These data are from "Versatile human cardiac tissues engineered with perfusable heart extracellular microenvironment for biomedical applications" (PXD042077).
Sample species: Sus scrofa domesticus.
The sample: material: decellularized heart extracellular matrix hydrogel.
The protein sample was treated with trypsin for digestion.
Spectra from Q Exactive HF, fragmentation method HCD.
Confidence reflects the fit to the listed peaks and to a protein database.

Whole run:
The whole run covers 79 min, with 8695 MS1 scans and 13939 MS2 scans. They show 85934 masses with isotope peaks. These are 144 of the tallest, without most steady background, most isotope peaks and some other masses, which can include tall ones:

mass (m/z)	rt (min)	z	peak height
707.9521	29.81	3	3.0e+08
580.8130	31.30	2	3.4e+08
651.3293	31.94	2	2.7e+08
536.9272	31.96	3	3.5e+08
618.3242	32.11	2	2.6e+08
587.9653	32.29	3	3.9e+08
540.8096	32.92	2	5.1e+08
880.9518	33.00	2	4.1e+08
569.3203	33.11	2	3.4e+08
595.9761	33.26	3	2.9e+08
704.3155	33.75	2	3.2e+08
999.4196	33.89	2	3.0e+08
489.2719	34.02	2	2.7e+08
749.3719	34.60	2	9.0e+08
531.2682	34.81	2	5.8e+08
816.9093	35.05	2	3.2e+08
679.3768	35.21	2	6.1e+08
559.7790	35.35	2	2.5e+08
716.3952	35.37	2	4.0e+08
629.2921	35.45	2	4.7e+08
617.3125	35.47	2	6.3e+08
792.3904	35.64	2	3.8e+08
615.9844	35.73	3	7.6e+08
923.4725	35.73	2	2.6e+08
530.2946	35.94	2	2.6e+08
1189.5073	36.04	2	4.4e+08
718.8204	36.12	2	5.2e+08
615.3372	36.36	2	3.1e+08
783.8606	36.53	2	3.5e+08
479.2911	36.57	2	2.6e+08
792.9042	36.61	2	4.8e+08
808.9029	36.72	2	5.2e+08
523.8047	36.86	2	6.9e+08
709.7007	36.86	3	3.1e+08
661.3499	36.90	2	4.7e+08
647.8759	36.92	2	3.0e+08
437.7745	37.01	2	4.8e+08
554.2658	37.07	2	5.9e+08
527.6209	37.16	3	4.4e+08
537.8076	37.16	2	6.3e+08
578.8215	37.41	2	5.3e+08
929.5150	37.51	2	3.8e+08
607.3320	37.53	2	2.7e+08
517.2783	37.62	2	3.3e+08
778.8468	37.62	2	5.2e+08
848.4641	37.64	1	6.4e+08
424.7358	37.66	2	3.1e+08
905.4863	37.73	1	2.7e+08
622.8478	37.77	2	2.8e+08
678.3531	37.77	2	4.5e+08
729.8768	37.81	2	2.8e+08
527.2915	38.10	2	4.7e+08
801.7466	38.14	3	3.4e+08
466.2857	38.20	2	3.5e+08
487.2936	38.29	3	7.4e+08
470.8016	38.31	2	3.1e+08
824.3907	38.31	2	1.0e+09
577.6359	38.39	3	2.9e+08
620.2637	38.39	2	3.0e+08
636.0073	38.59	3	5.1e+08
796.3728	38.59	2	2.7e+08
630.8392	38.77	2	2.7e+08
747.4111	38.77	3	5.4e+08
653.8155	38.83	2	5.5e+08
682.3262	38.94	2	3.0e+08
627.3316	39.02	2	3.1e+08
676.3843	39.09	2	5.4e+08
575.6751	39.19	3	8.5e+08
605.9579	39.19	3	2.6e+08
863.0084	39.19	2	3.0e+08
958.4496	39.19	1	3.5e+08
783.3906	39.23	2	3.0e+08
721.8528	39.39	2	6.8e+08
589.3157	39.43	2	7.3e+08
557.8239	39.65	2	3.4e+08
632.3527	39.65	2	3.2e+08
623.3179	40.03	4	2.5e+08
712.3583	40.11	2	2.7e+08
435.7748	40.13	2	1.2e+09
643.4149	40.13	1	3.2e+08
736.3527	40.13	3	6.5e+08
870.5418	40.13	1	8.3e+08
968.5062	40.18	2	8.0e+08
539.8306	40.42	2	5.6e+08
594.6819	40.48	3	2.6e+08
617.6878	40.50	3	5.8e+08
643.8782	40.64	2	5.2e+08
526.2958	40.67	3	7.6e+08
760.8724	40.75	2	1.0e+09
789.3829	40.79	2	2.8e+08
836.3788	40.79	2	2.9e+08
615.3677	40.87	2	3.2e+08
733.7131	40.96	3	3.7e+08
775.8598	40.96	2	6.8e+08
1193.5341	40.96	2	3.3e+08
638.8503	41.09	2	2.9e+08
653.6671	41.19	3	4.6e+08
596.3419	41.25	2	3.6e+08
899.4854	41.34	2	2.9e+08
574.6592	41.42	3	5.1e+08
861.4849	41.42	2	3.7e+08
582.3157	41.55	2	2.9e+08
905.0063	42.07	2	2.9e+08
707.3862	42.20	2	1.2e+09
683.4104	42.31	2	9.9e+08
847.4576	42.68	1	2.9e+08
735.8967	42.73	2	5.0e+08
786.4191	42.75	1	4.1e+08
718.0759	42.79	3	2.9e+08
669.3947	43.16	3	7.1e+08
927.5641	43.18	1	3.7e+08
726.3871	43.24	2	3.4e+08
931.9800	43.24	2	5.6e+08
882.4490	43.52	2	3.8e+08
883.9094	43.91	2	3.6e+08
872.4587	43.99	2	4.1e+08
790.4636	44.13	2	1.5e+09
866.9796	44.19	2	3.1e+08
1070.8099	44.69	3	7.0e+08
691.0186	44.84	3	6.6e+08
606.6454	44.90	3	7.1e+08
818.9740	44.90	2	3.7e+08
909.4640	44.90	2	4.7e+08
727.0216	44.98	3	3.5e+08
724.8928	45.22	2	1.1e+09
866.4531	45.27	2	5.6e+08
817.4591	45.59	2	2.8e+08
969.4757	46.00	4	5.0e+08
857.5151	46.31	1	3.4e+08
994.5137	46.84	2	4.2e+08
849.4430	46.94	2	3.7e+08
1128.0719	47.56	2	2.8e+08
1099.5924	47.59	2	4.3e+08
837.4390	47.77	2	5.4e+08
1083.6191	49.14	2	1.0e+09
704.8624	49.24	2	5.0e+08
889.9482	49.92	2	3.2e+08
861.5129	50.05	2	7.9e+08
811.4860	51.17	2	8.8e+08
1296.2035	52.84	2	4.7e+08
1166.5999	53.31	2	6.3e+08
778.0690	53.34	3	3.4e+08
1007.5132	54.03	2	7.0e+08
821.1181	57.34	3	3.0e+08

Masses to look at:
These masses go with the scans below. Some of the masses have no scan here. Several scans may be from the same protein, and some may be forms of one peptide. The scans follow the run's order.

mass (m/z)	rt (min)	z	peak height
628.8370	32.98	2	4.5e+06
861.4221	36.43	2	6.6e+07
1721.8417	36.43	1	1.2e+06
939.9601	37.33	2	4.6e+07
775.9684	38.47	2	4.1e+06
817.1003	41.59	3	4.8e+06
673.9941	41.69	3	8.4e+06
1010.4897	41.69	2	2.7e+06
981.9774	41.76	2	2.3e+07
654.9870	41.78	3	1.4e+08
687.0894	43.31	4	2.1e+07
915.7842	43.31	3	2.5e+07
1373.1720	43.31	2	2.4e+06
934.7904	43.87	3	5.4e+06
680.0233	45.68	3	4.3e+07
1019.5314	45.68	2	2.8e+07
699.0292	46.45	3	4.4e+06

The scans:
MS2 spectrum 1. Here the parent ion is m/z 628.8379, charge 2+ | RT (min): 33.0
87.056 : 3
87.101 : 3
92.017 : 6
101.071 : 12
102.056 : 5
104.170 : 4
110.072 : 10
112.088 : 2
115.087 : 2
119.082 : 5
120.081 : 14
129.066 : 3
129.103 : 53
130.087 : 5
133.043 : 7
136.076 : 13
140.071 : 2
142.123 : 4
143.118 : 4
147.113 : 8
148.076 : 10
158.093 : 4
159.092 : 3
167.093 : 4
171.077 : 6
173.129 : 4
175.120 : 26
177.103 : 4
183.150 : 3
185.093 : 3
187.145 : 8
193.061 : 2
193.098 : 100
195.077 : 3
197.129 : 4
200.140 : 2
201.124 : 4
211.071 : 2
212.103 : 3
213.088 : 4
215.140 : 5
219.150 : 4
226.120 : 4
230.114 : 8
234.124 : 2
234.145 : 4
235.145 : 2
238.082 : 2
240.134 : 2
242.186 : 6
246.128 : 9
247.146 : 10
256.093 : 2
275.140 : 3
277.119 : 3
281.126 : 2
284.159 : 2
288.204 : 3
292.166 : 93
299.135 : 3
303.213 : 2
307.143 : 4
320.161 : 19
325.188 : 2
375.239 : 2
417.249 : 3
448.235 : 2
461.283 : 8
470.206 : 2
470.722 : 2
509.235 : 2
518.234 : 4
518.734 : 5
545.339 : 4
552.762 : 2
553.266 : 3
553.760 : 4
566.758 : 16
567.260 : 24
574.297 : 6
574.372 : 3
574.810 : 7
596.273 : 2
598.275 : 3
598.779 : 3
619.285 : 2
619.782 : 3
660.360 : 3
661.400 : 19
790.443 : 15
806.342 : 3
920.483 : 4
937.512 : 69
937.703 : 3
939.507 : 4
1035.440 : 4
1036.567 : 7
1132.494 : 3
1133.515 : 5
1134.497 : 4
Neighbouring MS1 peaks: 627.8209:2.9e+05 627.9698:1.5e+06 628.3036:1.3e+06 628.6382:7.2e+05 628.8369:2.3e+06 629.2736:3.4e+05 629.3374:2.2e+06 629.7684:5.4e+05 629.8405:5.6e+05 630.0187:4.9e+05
Fragment assignments:
* 102.056 = E immonium
* 112.088 = R-NH3 immonium
* 120.081 = F immonium
* 136.076 = Y immonium
* 158.093 = y1-NH3
* 173.129 = internal SI-CO
* 175.120 = y1
* 193.098 = a1
* 201.124 = internal SI
* 219.150 = internal VF-CO
* 247.146 = internal VF
* 277.119 = internal FE
* 292.166 = a2
* 303.213 = y2
* 320.161 = b2
* 461.283 = y4
* 574.372 = y5
* 596.273 = b4
* 661.400 = y6
* 790.443 = y7
* 920.483 = y8-NH3
* 937.512 = y8
Shortlist:
1. [Carbamidomethyl]-YVFESIGTKR [65%]
From: a variant or close relative of Myosin-binding protein C, cardiac-type (A0A8D0VYE9), if the peptide is right

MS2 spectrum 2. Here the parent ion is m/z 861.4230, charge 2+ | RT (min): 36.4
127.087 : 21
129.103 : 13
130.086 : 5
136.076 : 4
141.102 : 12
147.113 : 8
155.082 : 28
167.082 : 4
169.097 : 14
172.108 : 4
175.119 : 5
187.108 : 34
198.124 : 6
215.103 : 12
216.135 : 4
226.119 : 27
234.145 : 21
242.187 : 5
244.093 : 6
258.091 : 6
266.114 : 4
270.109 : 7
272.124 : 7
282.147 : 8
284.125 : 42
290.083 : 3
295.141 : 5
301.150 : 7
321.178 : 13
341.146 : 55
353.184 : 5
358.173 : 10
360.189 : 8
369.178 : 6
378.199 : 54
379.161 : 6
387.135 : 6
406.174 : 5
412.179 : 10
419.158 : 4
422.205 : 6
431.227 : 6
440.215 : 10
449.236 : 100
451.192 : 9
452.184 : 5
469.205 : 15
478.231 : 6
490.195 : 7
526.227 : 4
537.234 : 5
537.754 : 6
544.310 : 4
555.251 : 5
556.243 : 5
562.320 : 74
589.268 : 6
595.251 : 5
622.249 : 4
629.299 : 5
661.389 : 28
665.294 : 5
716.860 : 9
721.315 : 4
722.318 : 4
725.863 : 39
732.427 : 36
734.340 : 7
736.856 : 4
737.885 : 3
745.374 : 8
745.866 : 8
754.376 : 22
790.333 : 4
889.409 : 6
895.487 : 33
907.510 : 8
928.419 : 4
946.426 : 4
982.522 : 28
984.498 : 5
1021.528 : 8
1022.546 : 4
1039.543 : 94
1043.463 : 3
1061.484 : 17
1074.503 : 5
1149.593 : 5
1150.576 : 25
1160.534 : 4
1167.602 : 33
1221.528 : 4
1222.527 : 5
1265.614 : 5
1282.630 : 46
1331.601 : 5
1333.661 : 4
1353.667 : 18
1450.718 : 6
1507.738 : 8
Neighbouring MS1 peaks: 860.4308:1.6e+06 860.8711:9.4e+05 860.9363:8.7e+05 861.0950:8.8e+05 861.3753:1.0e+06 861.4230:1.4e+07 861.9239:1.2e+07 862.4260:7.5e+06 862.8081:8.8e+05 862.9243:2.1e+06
Fragment assignments:
* 127.087 = internal GP-CO
* 129.103 = y1-H2O
* 130.086 = y1-NH3
* 136.076 = Y immonium
* 141.102 = internal PA-CO
* 147.113 = y1
* 155.082 = internal GP
* 169.097 = internal PA
* 187.108 = a2
* 215.103 = b2
* 216.135 = y2-H2O
* 226.119 = internal GPA
* 234.145 = y2
* 244.093 = internal DQ
* 272.124 = b3
* 284.125 = internal PAD
* 321.178 = y3
* 341.146 = internal GPAD
* 360.189 = y4-H2O
* 369.178 = b4
* 378.199 = y4
* 379.161 = internal GSYA
* 422.205 = b5-H2O
* 431.227 = y5-H2O
* 440.215 = b5
* 449.236 = y5
* 469.205 = internal PADQG
* 537.234 = b6-H2O
* 544.310 = y6-H2O
* 562.320 = y6
* 661.389 = y7
* 665.294 = b7-H2O
* 716.860 = y15-H2O^2+
* 722.318 = b8-H2O
* 725.863 = y15^2+
* 732.427 = y8
* 745.374 = y16-H2O^2+
* 745.866 = y16-NH3^2+
* 754.376 = y16^2+
* 895.487 = y9
* 982.522 = y10
* 1021.528 = y11-H2O
* 1039.543 = y11
* 1149.593 = y12-H2O
* 1150.576 = y12-NH3
* 1160.534 = b12
* 1167.602 = y12
* 1265.614 = y13-NH3
* 1282.630 = y13
* 1353.667 = y14
* 1450.718 = y15
* 1507.738 = y16
Shortlist:
1. DVGPADQGSYAVIAGSSK [99%]
From: Myosin-binding protein C, cardiac-type (A0A8D0VYE9)

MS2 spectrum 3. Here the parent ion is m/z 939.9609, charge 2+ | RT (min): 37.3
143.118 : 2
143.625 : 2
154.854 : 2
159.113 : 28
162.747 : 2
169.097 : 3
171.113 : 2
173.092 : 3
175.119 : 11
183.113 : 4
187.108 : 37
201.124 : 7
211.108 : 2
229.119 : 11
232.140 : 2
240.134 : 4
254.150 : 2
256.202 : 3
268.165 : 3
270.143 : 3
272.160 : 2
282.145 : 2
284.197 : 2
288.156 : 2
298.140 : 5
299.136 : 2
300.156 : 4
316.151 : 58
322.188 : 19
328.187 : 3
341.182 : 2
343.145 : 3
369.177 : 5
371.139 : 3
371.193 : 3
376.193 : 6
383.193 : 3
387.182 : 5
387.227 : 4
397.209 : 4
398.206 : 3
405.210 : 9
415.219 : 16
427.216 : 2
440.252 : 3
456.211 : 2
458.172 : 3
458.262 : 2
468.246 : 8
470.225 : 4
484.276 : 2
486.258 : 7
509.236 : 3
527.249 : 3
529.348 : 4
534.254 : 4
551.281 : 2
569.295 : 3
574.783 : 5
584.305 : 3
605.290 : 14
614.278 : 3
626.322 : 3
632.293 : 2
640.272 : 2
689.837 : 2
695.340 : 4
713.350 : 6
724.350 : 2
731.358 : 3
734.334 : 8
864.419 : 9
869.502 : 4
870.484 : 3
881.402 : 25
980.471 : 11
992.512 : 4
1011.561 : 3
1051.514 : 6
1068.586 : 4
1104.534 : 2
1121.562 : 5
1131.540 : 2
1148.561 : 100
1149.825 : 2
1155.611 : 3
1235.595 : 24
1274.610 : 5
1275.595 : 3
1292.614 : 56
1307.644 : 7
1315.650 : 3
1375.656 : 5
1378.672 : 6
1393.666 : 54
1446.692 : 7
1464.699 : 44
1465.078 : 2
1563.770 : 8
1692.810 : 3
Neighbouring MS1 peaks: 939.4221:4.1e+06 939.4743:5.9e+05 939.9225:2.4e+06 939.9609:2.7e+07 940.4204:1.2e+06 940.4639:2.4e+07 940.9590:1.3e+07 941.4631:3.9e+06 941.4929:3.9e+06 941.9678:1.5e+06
Fragment assignments:
* 143.118 = internal VA-CO
* 159.113 = a2
* 169.097 = b2-H2O
* 171.113 = internal VA
* 173.092 = internal AT
* 175.119 = y1
* 187.108 = b2
* 201.124 = internal VE-CO
* 211.108 = internal VE-H2O
* 229.119 = internal VE
* 254.150 = internal VAT-H2O
* 268.165 = internal PAV
* 272.160 = internal VAT
* 282.145 = internal EVA-H2O
* 288.156 = a3
* 298.140 = b3-H2O
* 300.156 = internal EVA
* 316.151 = b3
* 328.187 = internal VEV
* 387.227 = a4
* 397.209 = b4-H2O
* 405.210 = y3
* 415.219 = b4
* 458.262 = a5
* 468.246 = b5-H2O
* 486.258 = b5
* 534.254 = y4
* 569.295 = b6-H2O
* 574.783 = y10^2+
* 605.290 = y5
* 626.322 = b7-H2O
* 713.350 = b8-H2O
* 731.358 = b8
* 734.334 = y6
* 881.402 = y7
* 980.471 = y8
* 1051.514 = y9
* 1131.540 = y10-NH3
* 1148.561 = y10
* 1235.595 = y11
* 1275.595 = y12-NH3
* 1292.614 = y12
* 1375.656 = y13-H2O
* 1393.666 = y13
* 1446.692 = y14-H2O
* 1464.699 = y14
* 1563.770 = y15
* 1692.810 = y16
Shortlist:
1. SVEVATGSPAVFEAETER [99%]
From: Myosin-binding protein C, cardiac-type (A0A8D0VYE9)
Probable co-eluting peptide: STVTLAWEKPLYDGGSR, 2+, precursor 940.48. Ions: y4 376.193, y8 864.419, y9 992.512, y10 1121.562, y11 1307.644, y12 1378.672

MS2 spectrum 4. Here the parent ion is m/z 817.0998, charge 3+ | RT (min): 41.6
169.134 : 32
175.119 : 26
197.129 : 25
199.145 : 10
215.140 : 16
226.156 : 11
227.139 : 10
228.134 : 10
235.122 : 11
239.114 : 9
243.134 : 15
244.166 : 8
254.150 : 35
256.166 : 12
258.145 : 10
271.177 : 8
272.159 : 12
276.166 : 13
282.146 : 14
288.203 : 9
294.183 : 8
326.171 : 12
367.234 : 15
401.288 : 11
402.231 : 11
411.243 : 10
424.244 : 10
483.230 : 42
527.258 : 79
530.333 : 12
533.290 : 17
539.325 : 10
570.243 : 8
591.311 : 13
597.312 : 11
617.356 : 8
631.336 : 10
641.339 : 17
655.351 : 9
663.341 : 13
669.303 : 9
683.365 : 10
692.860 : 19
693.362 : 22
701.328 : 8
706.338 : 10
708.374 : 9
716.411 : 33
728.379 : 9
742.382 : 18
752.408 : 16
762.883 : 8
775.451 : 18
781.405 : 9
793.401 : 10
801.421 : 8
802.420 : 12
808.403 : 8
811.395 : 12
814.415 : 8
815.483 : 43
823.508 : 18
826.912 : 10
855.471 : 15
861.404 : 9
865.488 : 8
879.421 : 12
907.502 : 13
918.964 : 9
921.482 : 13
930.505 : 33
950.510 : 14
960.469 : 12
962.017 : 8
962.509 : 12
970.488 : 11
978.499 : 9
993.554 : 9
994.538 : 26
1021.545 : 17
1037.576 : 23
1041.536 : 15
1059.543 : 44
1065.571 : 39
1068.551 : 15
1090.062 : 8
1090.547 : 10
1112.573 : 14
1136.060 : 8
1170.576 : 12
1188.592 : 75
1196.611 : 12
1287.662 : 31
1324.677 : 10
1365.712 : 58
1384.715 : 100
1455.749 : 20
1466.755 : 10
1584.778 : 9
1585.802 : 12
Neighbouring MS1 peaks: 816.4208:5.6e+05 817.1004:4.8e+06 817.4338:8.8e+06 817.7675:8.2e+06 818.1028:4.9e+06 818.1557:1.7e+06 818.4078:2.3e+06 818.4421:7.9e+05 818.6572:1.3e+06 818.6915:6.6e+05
Fragment assignments:
* 169.134 = internal PV-CO
* 175.119 = y1
* 197.129 = internal PV
* 215.140 = internal LE-CO
* 226.156 = internal PK
* 228.134 = a2
* 243.134 = internal LE
* 271.177 = y2-NH3
* 288.203 = y2
* 326.171 = internal PVE
* 401.288 = y3
* 424.244 = b7-H2O^2+
* 527.258 = b4
* 530.333 = y4
* 533.290 = b9^2+
* 570.243 = internal PVEED
* 692.860 = y11^2+
* 693.362 = y11^2+ isotope
* 716.411 = y5
* 728.379 = y12^2+
* 752.408 = b6
* 815.483 = y6
* 865.488 = b7
* 930.505 = y7
* 962.017 = y16^2+
* 994.538 = b8
* 1037.576 = a9
* 1041.536 = y8-H2O
* 1059.543 = y8
* 1065.571 = b9
* 1170.576 = y9-H2O
* 1188.592 = y9
* 1287.662 = y10
* 1384.715 = y11
* 1455.749 = y12
Shortlist:
1. [Carbamidomethyl]-TPRDPKLEAPVEEDVWEILR [70%]
From: Myosin-binding protein C, cardiac-type (A0A8D0VYE9), if the peptide is right

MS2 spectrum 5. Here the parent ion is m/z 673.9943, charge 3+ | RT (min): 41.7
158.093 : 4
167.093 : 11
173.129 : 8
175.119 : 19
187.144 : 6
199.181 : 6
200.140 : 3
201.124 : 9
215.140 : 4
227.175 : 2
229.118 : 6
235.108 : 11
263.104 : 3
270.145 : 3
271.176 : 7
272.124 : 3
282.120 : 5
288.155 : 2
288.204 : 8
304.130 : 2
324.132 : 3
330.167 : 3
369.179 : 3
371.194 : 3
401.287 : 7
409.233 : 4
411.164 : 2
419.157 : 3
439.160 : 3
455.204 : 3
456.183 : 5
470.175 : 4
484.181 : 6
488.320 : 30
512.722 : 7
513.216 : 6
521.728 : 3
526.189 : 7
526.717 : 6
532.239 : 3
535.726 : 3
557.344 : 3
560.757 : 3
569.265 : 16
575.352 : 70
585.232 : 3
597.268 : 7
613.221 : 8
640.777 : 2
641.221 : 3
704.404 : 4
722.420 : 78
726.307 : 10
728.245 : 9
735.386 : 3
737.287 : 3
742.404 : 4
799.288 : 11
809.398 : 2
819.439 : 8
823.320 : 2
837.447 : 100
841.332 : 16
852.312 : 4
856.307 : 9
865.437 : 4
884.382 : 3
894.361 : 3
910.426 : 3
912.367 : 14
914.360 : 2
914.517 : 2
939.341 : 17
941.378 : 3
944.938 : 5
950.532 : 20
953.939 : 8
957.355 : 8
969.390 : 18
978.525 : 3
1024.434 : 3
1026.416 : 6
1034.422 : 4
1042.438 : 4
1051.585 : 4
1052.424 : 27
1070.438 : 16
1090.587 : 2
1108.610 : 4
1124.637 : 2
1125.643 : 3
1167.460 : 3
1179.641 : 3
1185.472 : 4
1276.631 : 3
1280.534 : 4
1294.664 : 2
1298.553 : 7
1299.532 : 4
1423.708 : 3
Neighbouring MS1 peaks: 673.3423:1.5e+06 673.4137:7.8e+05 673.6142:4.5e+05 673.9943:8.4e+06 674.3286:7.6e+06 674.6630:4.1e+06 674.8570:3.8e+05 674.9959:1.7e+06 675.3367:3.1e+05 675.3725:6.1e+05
Fragment assignments:
* 158.093 = y1-NH3
* 173.129 = a2
* 175.119 = y1
* 187.144 = internal TL-CO
* 199.181 = internal LL-CO
* 201.124 = b2
* 215.140 = internal TL
* 227.175 = internal LL
* 229.118 = internal LD
* 235.108 = internal FS
* 263.104 = internal DF
* 271.176 = y2-NH3
* 282.120 = internal SH[Carbamidomethyl]
* 288.155 = a3
* 288.204 = y2
* 324.132 = internal H[Carbamidomethyl]E
* 330.167 = internal TLD
* 401.287 = y3
* 411.164 = internal SH[Carbamidomethyl]E
* 439.160 = internal H[Carbamidomethyl]ED
* 484.181 = internal SDSH[Carbamidomethyl]
* 488.320 = y4
* 526.189 = internal DSH[Carbamidomethyl]E
* 526.717 = b10-H2O^2+
* 535.726 = b10^2+
* 557.344 = y5-H2O
* 569.265 = a5
* 575.352 = y5
* 597.268 = b5
* 640.777 = b12-H2O^2+
* 704.404 = y6-H2O
* 722.420 = y6
* 726.307 = b6
* 809.398 = y14^2+
* 819.439 = y7-H2O
* 823.320 = b7-H2O
* 837.447 = y7
* 841.332 = b7
* 884.382 = a8
* 894.361 = b8-H2O
* 910.426 = y16^2+
* 912.367 = b8
* 944.938 = y17-H2O^2+
* 950.532 = y8
* 953.939 = y17^2+
* 969.390 = b9
* 1051.585 = y9
* 1052.424 = b10-H2O
* 1070.438 = b10
* 1090.587 = y10-H2O
* 1108.610 = y10
* 1179.641 = y11
* 1280.534 = b12-H2O
* 1294.664 = y12
* 1298.553 = b12
* 1423.708 = y13
Shortlist:
1. ISDSH[Carbamidomethyl]EDAGTLDFSSLLR [90%]
From: Myosin-binding protein C, cardiac-type (A0A8D0VYE9)

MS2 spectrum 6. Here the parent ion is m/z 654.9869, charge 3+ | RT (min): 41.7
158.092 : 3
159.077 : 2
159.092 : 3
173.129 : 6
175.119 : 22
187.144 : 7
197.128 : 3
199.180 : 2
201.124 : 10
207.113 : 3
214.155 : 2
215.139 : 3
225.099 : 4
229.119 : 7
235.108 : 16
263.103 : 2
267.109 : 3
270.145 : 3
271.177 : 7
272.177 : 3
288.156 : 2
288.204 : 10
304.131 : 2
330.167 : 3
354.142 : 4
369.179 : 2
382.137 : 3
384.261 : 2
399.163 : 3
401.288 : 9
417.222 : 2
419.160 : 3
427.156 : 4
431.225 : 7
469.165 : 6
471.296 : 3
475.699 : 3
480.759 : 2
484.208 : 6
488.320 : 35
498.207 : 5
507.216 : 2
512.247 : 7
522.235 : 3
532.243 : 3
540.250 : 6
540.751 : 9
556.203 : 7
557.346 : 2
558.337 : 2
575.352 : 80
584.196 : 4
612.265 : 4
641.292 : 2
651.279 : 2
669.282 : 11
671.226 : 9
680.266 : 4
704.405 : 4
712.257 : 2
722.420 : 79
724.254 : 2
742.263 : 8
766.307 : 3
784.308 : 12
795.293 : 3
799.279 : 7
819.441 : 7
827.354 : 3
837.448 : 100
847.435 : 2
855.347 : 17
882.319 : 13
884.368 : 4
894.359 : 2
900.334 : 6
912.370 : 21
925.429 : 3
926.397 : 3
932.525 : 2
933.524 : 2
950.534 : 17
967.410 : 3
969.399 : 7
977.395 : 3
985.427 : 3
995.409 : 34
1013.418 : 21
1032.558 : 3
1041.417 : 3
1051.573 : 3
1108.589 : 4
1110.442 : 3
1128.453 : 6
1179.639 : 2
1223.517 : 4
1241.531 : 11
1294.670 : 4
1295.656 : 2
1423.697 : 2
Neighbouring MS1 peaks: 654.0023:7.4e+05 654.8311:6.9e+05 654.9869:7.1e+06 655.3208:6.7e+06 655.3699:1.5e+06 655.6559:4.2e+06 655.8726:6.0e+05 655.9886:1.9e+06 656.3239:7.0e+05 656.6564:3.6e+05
Compared with scan 5, the neutral mass is about 57.02 Da lighter. Recurring here: that scan's y5, y6, y7, y8, y9, y11, y12 and y13. Shifted by that mass: that scan's b6 to 669.282, b7 to 784.308, b8 to 855.347, b9 to 912.370, b10 to 1013.418.
Fragment assignments:
* 158.092 = y1-NH3
* 159.077 = internal GT
* 173.129 = a2
* 175.119 = y1
* 187.144 = internal TL-CO
* 197.128 = internal TL-H2O
* 201.124 = b2
* 207.113 = internal FS-CO
* 215.139 = internal TL
* 225.099 = internal SH
* 229.119 = internal LD
* 235.108 = internal FS
* 263.103 = internal DF
* 267.109 = internal HE
* 271.177 = y2-NH3
* 288.156 = a3
* 288.204 = y2
* 330.167 = internal TLD
* 354.142 = internal SHE
* 382.137 = internal HED
* 384.261 = y3-NH3
* 401.288 = y3
* 427.156 = internal SDSH
* 469.165 = internal DSHE
* 471.296 = y4-NH3
* 488.320 = y4
* 498.207 = b10-H2O^2+
* 507.216 = b10^2+
* 522.235 = b5-H2O
* 557.346 = y5-H2O
* 575.352 = y5
* 612.265 = b12-H2O^2+
* 641.292 = a6
* 651.279 = b6-H2O
* 669.282 = b6
* 704.405 = y6-H2O
* 722.420 = y6
* 766.307 = b7-H2O
* 784.308 = b7
* 819.441 = y7-H2O
* 827.354 = a8
* 837.448 = y7
* 855.347 = b8
* 894.359 = b9-H2O
* 912.370 = b9
* 925.429 = y17^2+
* 932.525 = y8-H2O
* 933.524 = y8-H2O isotope
* 950.534 = y8
* 985.427 = a10
* 995.409 = b10-H2O
* 1013.418 = b10
* 1051.573 = y9
* 1179.639 = y11
* 1223.517 = b12-H2O
* 1241.531 = b12
* 1294.670 = y12
* 1423.697 = y13
Shortlist:
1. ISDSHEDAGTLDFSSLLR [98%]
From: Myosin-binding protein C, cardiac-type (A0A8D0VYE9)

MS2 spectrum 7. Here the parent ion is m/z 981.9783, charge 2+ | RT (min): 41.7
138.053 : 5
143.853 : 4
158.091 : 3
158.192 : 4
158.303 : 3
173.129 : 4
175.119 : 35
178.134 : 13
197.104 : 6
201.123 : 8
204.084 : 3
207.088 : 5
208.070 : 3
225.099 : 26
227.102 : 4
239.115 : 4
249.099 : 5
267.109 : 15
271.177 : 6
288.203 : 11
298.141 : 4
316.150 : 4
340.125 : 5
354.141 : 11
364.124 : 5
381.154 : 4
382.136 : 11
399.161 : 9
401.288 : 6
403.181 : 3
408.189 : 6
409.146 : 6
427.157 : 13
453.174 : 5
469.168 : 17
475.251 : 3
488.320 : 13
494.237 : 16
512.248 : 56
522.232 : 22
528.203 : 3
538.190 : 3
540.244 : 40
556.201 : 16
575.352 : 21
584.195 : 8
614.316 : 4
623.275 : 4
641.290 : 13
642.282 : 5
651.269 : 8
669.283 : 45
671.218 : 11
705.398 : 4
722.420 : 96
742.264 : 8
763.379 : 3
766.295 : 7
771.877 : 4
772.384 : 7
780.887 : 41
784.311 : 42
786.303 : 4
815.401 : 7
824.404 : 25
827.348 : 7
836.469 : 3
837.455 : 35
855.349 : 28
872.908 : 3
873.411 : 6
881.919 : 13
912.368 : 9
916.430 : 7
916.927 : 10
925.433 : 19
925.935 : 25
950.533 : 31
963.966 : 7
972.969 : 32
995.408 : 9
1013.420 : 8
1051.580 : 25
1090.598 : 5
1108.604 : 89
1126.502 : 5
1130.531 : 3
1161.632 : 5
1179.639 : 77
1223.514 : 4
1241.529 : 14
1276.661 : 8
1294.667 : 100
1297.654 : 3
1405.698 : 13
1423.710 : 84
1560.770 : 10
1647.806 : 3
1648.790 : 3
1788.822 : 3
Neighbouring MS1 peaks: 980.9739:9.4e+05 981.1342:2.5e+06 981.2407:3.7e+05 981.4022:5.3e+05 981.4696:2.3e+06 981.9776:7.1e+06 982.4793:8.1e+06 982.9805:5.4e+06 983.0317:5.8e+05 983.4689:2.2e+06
The same neutral mass as scan 6, in a different charge state and at about the same time. Recurring here: scan 6's y6, y7, y8, y9, y11, y12, y13 and y17^2+.
Fragment assignments:
* 158.091 = y1-NH3
* 173.129 = a2
* 175.119 = y1
* 197.104 = internal SH-CO
* 201.123 = b2
* 207.088 = internal SH-H2O
* 225.099 = internal SH
* 239.115 = internal HE-CO
* 249.099 = internal HE-H2O
* 267.109 = internal HE
* 271.177 = y2-NH3
* 288.203 = y2
* 298.141 = b3-H2O
* 316.150 = b3
* 340.125 = internal DSH
* 354.141 = internal SHE
* 364.124 = internal HED-H2O
* 382.136 = internal HED
* 401.288 = y3
* 403.181 = b4
* 427.157 = internal SDSH
* 453.174 = internal HEDA
* 469.168 = internal DSHE
* 488.320 = y4
* 512.248 = a5
* 522.232 = b5-H2O
* 540.244 = b5
* 575.352 = y5
* 641.290 = a6
* 651.269 = b6-H2O
* 669.283 = b6
* 705.398 = y6-NH3
* 722.420 = y6
* 766.295 = b7-H2O
* 771.877 = y14-H2O^2+
* 772.384 = y14-H2O^2+ isotope
* 780.887 = y14^2+
* 784.311 = b7
* 815.401 = y15-H2O^2+
* 824.404 = y15^2+
* 837.455 = y7
* 855.349 = b8
* 872.908 = y16-H2O^2+
* 873.411 = y16-NH3^2+
* 881.919 = y16^2+
* 912.368 = b9
* 916.430 = y17-H2O^2+
* 916.927 = y17-NH3^2+
* 925.433 = y17^2+
* 925.935 = y17^2+ isotope
* 950.533 = y8
* 972.969 = prec-H2O^2+
* 995.408 = b10-H2O
* 1013.420 = b10
* 1051.580 = y9
* 1090.598 = y10-H2O
* 1108.604 = y10
* 1126.502 = b11
* 1161.632 = y11-H2O
* 1179.639 = y11
* 1223.514 = b12-H2O
* 1241.529 = b12
* 1276.661 = y12-H2O
* 1294.667 = y12
* 1405.698 = y13-H2O
* 1423.710 = y13
* 1560.770 = y14
* 1647.806 = y15
* 1788.822 = b17
Shortlist:
1. ISDSHEDAGTLDFSSLLR [99%]
From: Myosin-binding protein C, cardiac-type (A0A8D0VYE9)

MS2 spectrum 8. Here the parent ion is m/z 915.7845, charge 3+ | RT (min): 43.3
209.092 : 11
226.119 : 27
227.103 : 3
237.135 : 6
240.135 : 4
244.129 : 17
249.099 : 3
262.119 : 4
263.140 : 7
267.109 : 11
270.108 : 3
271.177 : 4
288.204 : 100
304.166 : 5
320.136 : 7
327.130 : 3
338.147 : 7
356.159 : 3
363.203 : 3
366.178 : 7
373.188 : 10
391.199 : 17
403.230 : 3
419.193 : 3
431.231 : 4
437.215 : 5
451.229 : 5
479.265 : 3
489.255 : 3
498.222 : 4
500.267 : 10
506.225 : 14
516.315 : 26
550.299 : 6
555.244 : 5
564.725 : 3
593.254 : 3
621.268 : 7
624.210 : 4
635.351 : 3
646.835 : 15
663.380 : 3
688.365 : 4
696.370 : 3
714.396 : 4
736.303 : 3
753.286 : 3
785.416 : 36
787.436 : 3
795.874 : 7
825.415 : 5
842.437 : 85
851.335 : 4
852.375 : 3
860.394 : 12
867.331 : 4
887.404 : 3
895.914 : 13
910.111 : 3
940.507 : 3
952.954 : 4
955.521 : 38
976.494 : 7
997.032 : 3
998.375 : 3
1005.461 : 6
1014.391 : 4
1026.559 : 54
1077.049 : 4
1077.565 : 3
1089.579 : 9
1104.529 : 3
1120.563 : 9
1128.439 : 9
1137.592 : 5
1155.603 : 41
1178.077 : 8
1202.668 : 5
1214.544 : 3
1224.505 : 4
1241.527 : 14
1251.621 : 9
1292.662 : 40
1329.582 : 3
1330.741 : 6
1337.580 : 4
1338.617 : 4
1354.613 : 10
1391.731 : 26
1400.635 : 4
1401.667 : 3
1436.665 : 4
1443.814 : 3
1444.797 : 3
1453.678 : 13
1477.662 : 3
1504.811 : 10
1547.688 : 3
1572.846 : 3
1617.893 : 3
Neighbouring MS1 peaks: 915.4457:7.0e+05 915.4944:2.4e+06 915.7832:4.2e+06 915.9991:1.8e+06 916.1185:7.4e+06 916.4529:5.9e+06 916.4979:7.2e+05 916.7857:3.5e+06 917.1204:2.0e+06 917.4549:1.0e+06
Fragment assignments:
* 226.119 = b2-H2O
* 227.103 = b2-NH3
* 237.135 = internal VH
* 244.129 = b2
* 249.099 = internal HE-H2O
* 262.119 = internal NF
* 267.109 = internal HE
* 270.108 = internal PGD
* 271.177 = y2-NH3
* 288.204 = y2
* 320.136 = internal HEA-H2O
* 327.130 = internal GPGD
* 338.147 = internal HEA
* 363.203 = a3
* 366.178 = internal VHE
* 373.188 = b3-H2O
* 391.199 = b3
* 403.230 = y3
* 437.215 = internal VHEA
* 451.229 = internal HEAI
* 479.265 = internal IVHE
* 498.222 = internal PGDLD
* 506.225 = b4
* 516.315 = y4
* 564.725 = b9^2+
* 593.254 = b5
* 621.268 = b10^2+
* 646.835 = y12^2+
* 688.365 = y6
* 696.370 = y13^2+
* 753.286 = b6
* 785.416 = y7
* 795.874 = b13^2+
* 825.415 = y8-NH3
* 842.437 = y8
* 860.394 = b14^2+
* 867.331 = b7
* 887.404 = b15-NH3^2+
* 895.914 = b15^2+
* 910.111 = prec-NH3^3+
* 955.521 = y9
* 997.032 = y18^2+
* 1014.391 = b8
* 1026.559 = y10
* 1077.049 = y19^2+
* 1120.563 = y20^2+
* 1128.439 = b9
* 1137.592 = y11-H2O
* 1155.603 = y11
* 1178.077 = y21^2+
* 1224.505 = b10-NH3
* 1241.527 = b10
* 1251.621 = y22^2+
* 1292.662 = y12
* 1337.580 = b11-NH3
* 1354.613 = b11
* 1391.731 = y13
* 1436.665 = b12-NH3
* 1453.678 = b12
* 1504.811 = y14
* 1617.893 = y15
Shortlist:
1. DKFDSC[Carbamidomethyl]NFNLIVHEAIGPGDLDLR [99%]
From: Myosin-binding protein C, cardiac-type (A0A8D0VYE9)

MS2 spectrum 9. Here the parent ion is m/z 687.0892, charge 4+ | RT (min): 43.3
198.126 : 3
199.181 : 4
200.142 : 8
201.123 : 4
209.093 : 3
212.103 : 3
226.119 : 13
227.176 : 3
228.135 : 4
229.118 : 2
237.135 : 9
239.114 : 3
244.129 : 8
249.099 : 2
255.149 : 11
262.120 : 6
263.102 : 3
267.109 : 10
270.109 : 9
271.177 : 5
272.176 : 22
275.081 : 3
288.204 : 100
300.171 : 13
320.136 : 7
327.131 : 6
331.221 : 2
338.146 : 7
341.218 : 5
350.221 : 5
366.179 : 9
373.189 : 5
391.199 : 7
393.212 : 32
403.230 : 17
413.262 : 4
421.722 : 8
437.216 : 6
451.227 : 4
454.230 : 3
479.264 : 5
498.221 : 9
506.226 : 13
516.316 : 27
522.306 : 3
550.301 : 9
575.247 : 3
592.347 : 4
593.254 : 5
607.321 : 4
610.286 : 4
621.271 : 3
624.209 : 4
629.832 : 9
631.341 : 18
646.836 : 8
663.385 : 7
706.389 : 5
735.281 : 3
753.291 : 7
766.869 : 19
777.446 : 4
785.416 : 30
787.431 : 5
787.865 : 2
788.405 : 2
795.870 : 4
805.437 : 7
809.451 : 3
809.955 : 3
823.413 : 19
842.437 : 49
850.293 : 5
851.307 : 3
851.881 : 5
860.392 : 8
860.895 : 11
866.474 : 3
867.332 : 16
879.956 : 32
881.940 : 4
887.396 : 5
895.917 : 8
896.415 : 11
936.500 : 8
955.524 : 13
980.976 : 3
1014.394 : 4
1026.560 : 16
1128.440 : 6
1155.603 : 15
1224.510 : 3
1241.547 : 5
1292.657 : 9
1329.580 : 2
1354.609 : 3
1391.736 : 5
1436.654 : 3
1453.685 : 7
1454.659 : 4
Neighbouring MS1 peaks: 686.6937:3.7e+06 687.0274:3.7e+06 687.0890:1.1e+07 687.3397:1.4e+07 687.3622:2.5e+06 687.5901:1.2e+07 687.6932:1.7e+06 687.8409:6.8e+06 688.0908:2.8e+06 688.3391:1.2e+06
Same neutral mass as scan 8, at another charge and at about the same time. The peaks in common include that scan's y7, y8, y9, y10, y11, y12, y12^2+ and y13.
Fragment assignments:
* 199.181 = internal LI-CO
* 200.142 = internal NL-CO
* 201.123 = internal DL-CO
* 212.103 = internal GPG
* 226.119 = b2-H2O
* 227.176 = internal LI
* 228.135 = internal NL
* 229.118 = internal DL
* 237.135 = internal VH
* 239.114 = internal HE-CO
* 244.129 = b2
* 249.099 = internal HE-H2O
* 262.120 = internal NF
* 263.102 = internal FD
* 267.109 = internal HE
* 270.109 = internal PGD
* 271.177 = y2-NH3
* 275.081 = internal C[Carbamidomethyl]N
* 288.204 = y2
* 320.136 = internal HEA-H2O
* 327.131 = internal GPGD
* 338.146 = internal HEA
* 341.218 = internal NLI
* 350.221 = internal IVH
* 366.179 = internal VHE
* 373.189 = b3-H2O
* 391.199 = b3
* 393.212 = y7^2+
* 403.230 = y3
* 421.722 = y8^2+
* 437.216 = internal VHEA
* 451.227 = internal HEAI
* 479.264 = internal IVHE
* 498.221 = internal PGDLD
* 506.226 = b4
* 516.316 = y4
* 575.247 = b5-H2O
* 593.254 = b5
* 621.271 = b10^2+
* 631.341 = y5
* 646.836 = y12^2+
* 735.281 = b6-H2O
* 753.291 = b6
* 785.416 = y7
* 795.870 = b13^2+
* 809.451 = y15^2+
* 809.955 = y15^2+ isotope
* 842.437 = y8
* 851.881 = b14-NH3^2+
* 860.392 = b14^2+
* 860.895 = b14^2+ isotope
* 866.474 = y16^2+
* 867.332 = b7
* 887.396 = b15-NH3^2+
* 895.917 = b15^2+
* 896.415 = b15^2+ isotope
* 955.524 = y9
* 980.976 = b17^2+
* 1014.394 = b8
* 1026.560 = y10
* 1128.440 = b9
* 1155.603 = y11
* 1224.510 = b10-NH3
* 1292.657 = y12
* 1354.609 = b11
* 1391.736 = y13
* 1436.654 = b12-NH3
* 1453.685 = b12
Shortlist:
1. DKFDSC[Carbamidomethyl]NFNLIVHEAIGPGDLDLR [99%]
From: Myosin-binding protein C, cardiac-type (A0A8D0VYE9)

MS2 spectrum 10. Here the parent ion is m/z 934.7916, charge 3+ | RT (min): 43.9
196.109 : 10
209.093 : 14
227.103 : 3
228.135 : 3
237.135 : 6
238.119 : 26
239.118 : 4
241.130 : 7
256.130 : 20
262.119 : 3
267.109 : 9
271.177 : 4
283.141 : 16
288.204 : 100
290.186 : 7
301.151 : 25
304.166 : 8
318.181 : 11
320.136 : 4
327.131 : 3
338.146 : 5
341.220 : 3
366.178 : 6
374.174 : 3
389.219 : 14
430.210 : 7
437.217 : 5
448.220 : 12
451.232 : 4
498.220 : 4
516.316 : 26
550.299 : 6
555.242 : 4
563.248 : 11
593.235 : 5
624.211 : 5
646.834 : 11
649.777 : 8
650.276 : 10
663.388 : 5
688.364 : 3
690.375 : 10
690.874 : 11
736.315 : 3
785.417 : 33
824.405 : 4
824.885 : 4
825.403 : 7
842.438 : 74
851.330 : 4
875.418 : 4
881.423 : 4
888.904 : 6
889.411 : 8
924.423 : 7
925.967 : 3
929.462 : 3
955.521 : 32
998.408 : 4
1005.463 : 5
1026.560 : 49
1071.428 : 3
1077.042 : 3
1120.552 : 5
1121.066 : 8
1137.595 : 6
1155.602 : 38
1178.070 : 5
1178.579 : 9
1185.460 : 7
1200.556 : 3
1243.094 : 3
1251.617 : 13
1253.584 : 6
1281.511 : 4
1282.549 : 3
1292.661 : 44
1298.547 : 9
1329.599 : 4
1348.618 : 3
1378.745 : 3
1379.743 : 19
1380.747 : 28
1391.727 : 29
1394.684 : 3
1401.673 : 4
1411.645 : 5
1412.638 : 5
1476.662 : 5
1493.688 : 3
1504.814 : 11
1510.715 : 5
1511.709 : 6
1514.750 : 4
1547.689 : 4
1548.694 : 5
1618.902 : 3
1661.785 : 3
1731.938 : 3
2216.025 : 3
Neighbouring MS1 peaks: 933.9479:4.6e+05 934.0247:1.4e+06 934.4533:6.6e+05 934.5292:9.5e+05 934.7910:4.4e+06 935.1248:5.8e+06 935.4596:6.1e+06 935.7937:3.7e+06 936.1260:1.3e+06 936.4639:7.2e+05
Fragment assignments:
* 228.135 = internal NL
* 237.135 = internal VH
* 262.119 = internal NF
* 267.109 = internal HE
* 271.177 = y2-NH3
* 283.141 = b2-H2O
* 288.204 = y2
* 301.151 = b2
* 320.136 = internal HEA-H2O
* 327.131 = internal GPGD
* 338.146 = internal HEA
* 341.220 = internal NLI
* 366.178 = internal VHE
* 430.210 = b3-H2O
* 437.217 = internal VHEA
* 448.220 = b3
* 451.232 = internal HEAI
* 498.220 = internal PGDLD
* 516.316 = y4
* 563.248 = b4
* 593.235 = b9^2+
* 646.834 = y12^2+
* 649.777 = b10^2+
* 650.276 = b5
* 688.364 = y6
* 785.417 = y7
* 825.403 = y8-NH3
* 842.438 = y8
* 888.904 = b14^2+
* 889.411 = b14^2+ isotope
* 924.423 = b15^2+
* 955.521 = y9
* 1026.560 = y10
* 1071.428 = b8
* 1077.042 = y19^2+
* 1120.552 = y20^2+
* 1137.595 = y11-H2O
* 1155.602 = y11
* 1178.070 = y21^2+
* 1178.579 = y21^2+ isotope
* 1185.460 = b9
* 1243.094 = y22-NH3^2+
* 1251.617 = y22^2+
* 1281.511 = b10-NH3
* 1292.661 = y12
* 1298.547 = b10
* 1391.727 = y13
* 1401.673 = prec^2+
* 1411.645 = b11
* 1412.638 = b11 isotope
* 1493.688 = b12-NH3
* 1504.814 = y14
* 1510.715 = b12
* 1511.709 = b12 isotope
* 1731.938 = y16
Shortlist:
1. [Carbamidomethyl]-DKFDSC[Carbamidomethyl]NFNLIVHEAIGPGDLDLR [40%]
2. DK[Carbamidomethyl]FDSC[Carbamidomethyl]NFNLIVHEAIGPGDLDLR [25%]
3. D[Carbamidomethyl]KFDSC[Carbamidomethyl]NFNLIVHEAIGPGDLDLR [10%]
These differ only in where the modification sits.
From: Myosin-binding protein C, cardiac-type (A0A8D0VYE9), if the peptide is right

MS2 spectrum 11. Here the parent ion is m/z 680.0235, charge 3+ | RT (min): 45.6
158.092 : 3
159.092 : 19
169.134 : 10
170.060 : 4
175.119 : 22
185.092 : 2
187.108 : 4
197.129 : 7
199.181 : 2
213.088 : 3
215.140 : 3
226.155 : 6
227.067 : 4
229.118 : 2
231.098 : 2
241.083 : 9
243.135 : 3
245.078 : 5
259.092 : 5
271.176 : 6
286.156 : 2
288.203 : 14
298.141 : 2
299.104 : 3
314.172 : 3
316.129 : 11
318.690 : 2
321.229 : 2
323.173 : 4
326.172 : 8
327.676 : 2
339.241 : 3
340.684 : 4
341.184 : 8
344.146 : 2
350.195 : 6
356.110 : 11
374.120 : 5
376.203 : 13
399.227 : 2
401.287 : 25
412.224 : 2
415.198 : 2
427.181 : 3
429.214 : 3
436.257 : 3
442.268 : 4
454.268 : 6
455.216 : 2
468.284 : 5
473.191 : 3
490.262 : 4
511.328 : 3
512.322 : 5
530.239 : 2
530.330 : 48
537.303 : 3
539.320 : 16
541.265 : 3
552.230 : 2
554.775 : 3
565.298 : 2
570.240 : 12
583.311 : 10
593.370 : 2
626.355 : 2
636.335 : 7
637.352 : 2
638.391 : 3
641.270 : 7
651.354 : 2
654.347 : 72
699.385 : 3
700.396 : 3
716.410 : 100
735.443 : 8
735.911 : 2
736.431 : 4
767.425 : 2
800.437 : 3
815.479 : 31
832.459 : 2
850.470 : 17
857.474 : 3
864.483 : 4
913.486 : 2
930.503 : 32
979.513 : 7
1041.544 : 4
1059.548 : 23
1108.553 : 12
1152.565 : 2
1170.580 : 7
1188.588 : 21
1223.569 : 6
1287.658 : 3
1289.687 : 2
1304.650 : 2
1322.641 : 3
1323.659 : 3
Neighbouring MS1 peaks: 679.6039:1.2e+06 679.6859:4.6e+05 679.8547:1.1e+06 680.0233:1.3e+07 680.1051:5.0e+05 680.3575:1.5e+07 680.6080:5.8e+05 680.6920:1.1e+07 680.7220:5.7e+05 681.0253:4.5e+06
Fragment assignments:
* 158.092 = y1-NH3
* 159.092 = W immonium
* 169.134 = internal PV-CO
* 175.119 = y1
* 185.092 = a2
* 197.129 = internal PV
* 213.088 = b2
* 215.140 = internal LE-CO
* 226.155 = internal PK
* 227.067 = internal ED-H2O
* 229.118 = internal VE
* 231.098 = internal EE-CO
* 241.083 = internal EE-H2O
* 243.135 = internal LE
* 245.078 = internal ED
* 259.092 = internal EE
* 271.176 = y2-NH3
* 286.156 = internal VW
* 288.203 = y2
* 298.141 = internal EAP
* 314.172 = internal LEA
* 316.129 = internal WE
* 323.173 = b3-H2O
* 326.172 = internal PVE
* 327.676 = b6^2+
* 339.241 = internal PKL
* 341.184 = b3
* 344.146 = internal EDV
* 350.195 = y5-NH3^2+
* 356.110 = internal EED-H2O
* 374.120 = internal EED
* 376.203 = b7^2+
* 401.287 = y3
* 415.198 = internal VWE
* 429.214 = internal WEI
* 436.257 = b4-H2O
* 442.268 = internal KLEA
* 454.268 = b4
* 455.216 = internal PVEE
* 468.284 = internal PKLE
* 473.191 = internal VEED
* 490.262 = b9^2+
* 512.322 = y4-H2O
* 530.330 = y4
* 539.320 = internal PKLEA
* 554.775 = b10^2+
* 565.298 = b5-H2O
* 570.240 = internal PVEED
* 583.311 = b5
* 626.355 = a6
* 636.335 = b6-H2O
* 654.347 = b6
* 699.385 = y5-NH3
* 716.410 = y5
* 815.479 = y6
* 832.459 = b8-H2O
* 850.470 = b8
* 913.486 = y15^2+
* 930.503 = y7
* 979.513 = b9
* 1041.544 = y8-H2O
* 1059.548 = y8
* 1108.553 = b10
* 1170.580 = y9-H2O
* 1188.588 = y9
* 1223.569 = b11
* 1287.658 = y10
* 1304.650 = b12-H2O
* 1322.641 = b12
Shortlist:
1. DPKLEAPVEEDVWEILR [99%]
From: Myosin-binding protein C, cardiac-type (A0A8D0VYE9)

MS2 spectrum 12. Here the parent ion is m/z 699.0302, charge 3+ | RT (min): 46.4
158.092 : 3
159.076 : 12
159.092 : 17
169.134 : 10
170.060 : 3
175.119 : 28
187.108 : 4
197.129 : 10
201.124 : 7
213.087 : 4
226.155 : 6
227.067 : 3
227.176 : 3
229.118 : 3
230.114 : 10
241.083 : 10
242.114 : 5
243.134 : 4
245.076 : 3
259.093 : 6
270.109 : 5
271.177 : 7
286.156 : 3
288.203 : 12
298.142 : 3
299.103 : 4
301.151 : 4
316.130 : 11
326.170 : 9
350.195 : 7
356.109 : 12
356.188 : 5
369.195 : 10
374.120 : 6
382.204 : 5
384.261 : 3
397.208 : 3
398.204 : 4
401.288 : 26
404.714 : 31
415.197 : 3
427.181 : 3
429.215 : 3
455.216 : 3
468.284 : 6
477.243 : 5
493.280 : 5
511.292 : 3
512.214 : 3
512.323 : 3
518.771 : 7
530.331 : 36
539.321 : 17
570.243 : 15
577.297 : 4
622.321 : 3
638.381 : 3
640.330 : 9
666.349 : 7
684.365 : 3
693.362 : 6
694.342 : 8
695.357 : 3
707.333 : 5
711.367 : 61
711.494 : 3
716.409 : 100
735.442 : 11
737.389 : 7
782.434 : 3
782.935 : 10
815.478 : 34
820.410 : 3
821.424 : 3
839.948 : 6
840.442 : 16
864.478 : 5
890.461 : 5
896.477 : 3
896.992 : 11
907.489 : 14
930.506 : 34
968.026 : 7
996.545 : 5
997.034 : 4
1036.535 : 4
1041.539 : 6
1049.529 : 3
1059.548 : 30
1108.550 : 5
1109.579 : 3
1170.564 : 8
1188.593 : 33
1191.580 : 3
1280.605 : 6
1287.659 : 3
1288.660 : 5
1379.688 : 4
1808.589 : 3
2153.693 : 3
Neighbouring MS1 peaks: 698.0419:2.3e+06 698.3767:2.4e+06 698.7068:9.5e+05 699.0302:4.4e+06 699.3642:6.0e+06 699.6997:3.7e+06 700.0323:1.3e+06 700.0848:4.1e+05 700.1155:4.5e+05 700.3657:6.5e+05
Compared with scan 11, the neutral mass is about 57.02 Da heavier. Recurring here: scan 11's y3, y4, y5, y6, y7, y8, y9 and y10. Moved by the same mass: that scan's b2 to 270.109, b3 to 398.204, b4 to 511.292, b5 to 640.330, b6 to 711.367.
Fragment assignments:
* 158.092 = y1-NH3
* 159.092 = W immonium
* 169.134 = internal PV-CO
* 175.119 = y1
* 197.129 = internal PV
* 201.124 = internal VE-CO
* 226.155 = internal PK
* 227.067 = internal ED-H2O
* 227.176 = internal IL
* 229.118 = internal VE
* 241.083 = internal EE-H2O
* 242.114 = a2
* 243.134 = internal LE
* 245.076 = internal ED
* 259.093 = internal EE
* 270.109 = b2
* 271.177 = y2-NH3
* 286.156 = internal VW
* 288.203 = y2
* 298.142 = internal EAP
* 316.130 = internal WE
* 326.170 = internal PVE
* 350.195 = y5-NH3^2+
* 356.109 = internal EED-H2O
* 356.188 = b6^2+
* 374.120 = internal EED
* 384.261 = y3-NH3
* 397.208 = internal EAPV
* 398.204 = b3
* 401.288 = y3
* 404.714 = b7^2+
* 415.197 = internal VWE
* 429.215 = internal WEI
* 455.216 = internal PVEE
* 468.284 = internal PKLE
* 493.280 = b4-H2O
* 511.292 = b4
* 512.323 = y4-H2O
* 518.771 = b9^2+
* 530.331 = y4
* 539.321 = internal PKLEA
* 570.243 = internal PVEED
* 622.321 = b5-H2O
* 640.330 = b5
* 694.342 = b6-NH3
* 711.367 = b6
* 716.409 = y5
* 815.478 = y6
* 840.442 = y14-H2O^2+
* 890.461 = b8-NH3
* 907.489 = b8
* 930.506 = y7
* 1036.535 = b9
* 1041.539 = y8-H2O
* 1059.548 = y8
* 1188.593 = y9
* 1280.605 = b11
* 1287.659 = y10
Shortlist:
1. [Carbamidomethyl]-DPKLEAPVEEDVWEILR [70%]
From: Myosin-binding protein C, cardiac-type (A0A8D0VYE9), if the peptide is right

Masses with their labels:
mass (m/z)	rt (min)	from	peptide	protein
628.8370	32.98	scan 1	[Carbamidomethyl]-YVFESIGTKR (uncertain)	a variant or close relative of Myosin-binding protein C, cardiac-type (A0A8D0VYE9), if the peptide is right
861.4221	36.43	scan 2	DVGPADQGSYAVIAGSSK	Myosin-binding protein C, cardiac-type (A0A8D0VYE9)
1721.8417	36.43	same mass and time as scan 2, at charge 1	DVGPADQGSYAVIAGSSK	Myosin-binding protein C, cardiac-type (A0A8D0VYE9)
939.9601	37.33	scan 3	SVEVATGSPAVFEAETER	Myosin-binding protein C, cardiac-type (A0A8D0VYE9)
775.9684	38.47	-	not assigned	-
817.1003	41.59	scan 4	[Carbamidomethyl]-TPRDPKLEAPVEEDVWEILR (uncertain)	Myosin-binding protein C, cardiac-type (A0A8D0VYE9), if the peptide is right
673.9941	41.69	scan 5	ISDSH[Carbamidomethyl]EDAGTLDFSSLLR	Myosin-binding protein C, cardiac-type (A0A8D0VYE9)
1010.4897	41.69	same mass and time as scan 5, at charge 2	ISDSH[Carbamidomethyl]EDAGTLDFSSLLR	Myosin-binding protein C, cardiac-type (A0A8D0VYE9)
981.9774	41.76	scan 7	ISDSHEDAGTLDFSSLLR	Myosin-binding protein C, cardiac-type (A0A8D0VYE9)
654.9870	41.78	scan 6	ISDSHEDAGTLDFSSLLR	Myosin-binding protein C, cardiac-type (A0A8D0VYE9)
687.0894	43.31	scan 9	DKFDSC[Carbamidomethyl]NFNLIVHEAIGPGDLDLR	Myosin-binding protein C, cardiac-type (A0A8D0VYE9)
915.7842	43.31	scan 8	DKFDSC[Carbamidomethyl]NFNLIVHEAIGPGDLDLR	Myosin-binding protein C, cardiac-type (A0A8D0VYE9)
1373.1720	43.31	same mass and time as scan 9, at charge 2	DKFDSC[Carbamidomethyl]NFNLIVHEAIGPGDLDLR	Myosin-binding protein C, cardiac-type (A0A8D0VYE9)
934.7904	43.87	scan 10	[Carbamidomethyl]-DKFDSC[Carbamidomethyl]NFNLIVHEAIGPGDLDLR (only a guess)	Myosin-binding protein C, cardiac-type (A0A8D0VYE9), if the peptide is right
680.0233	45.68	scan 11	DPKLEAPVEEDVWEILR	Myosin-binding protein C, cardiac-type (A0A8D0VYE9)
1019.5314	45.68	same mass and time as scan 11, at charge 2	DPKLEAPVEEDVWEILR	Myosin-binding protein C, cardiac-type (A0A8D0VYE9)
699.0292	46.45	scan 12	[Carbamidomethyl]-DPKLEAPVEEDVWEILR (uncertain)	Myosin-binding protein C, cardiac-type (A0A8D0VYE9), if the peptide is right

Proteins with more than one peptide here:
- Scans 2, 3, 5, 6, 7, 8, 9 and 11: 5 peptides of Myosin-binding protein C, cardiac-type (A0A8D0VYE9). These scans cover residues 92-109, 144-161, 317-340, 355-372 and 381-397 of its 1457 residues. Scans 1, 4, 10 and 12 may belong here too.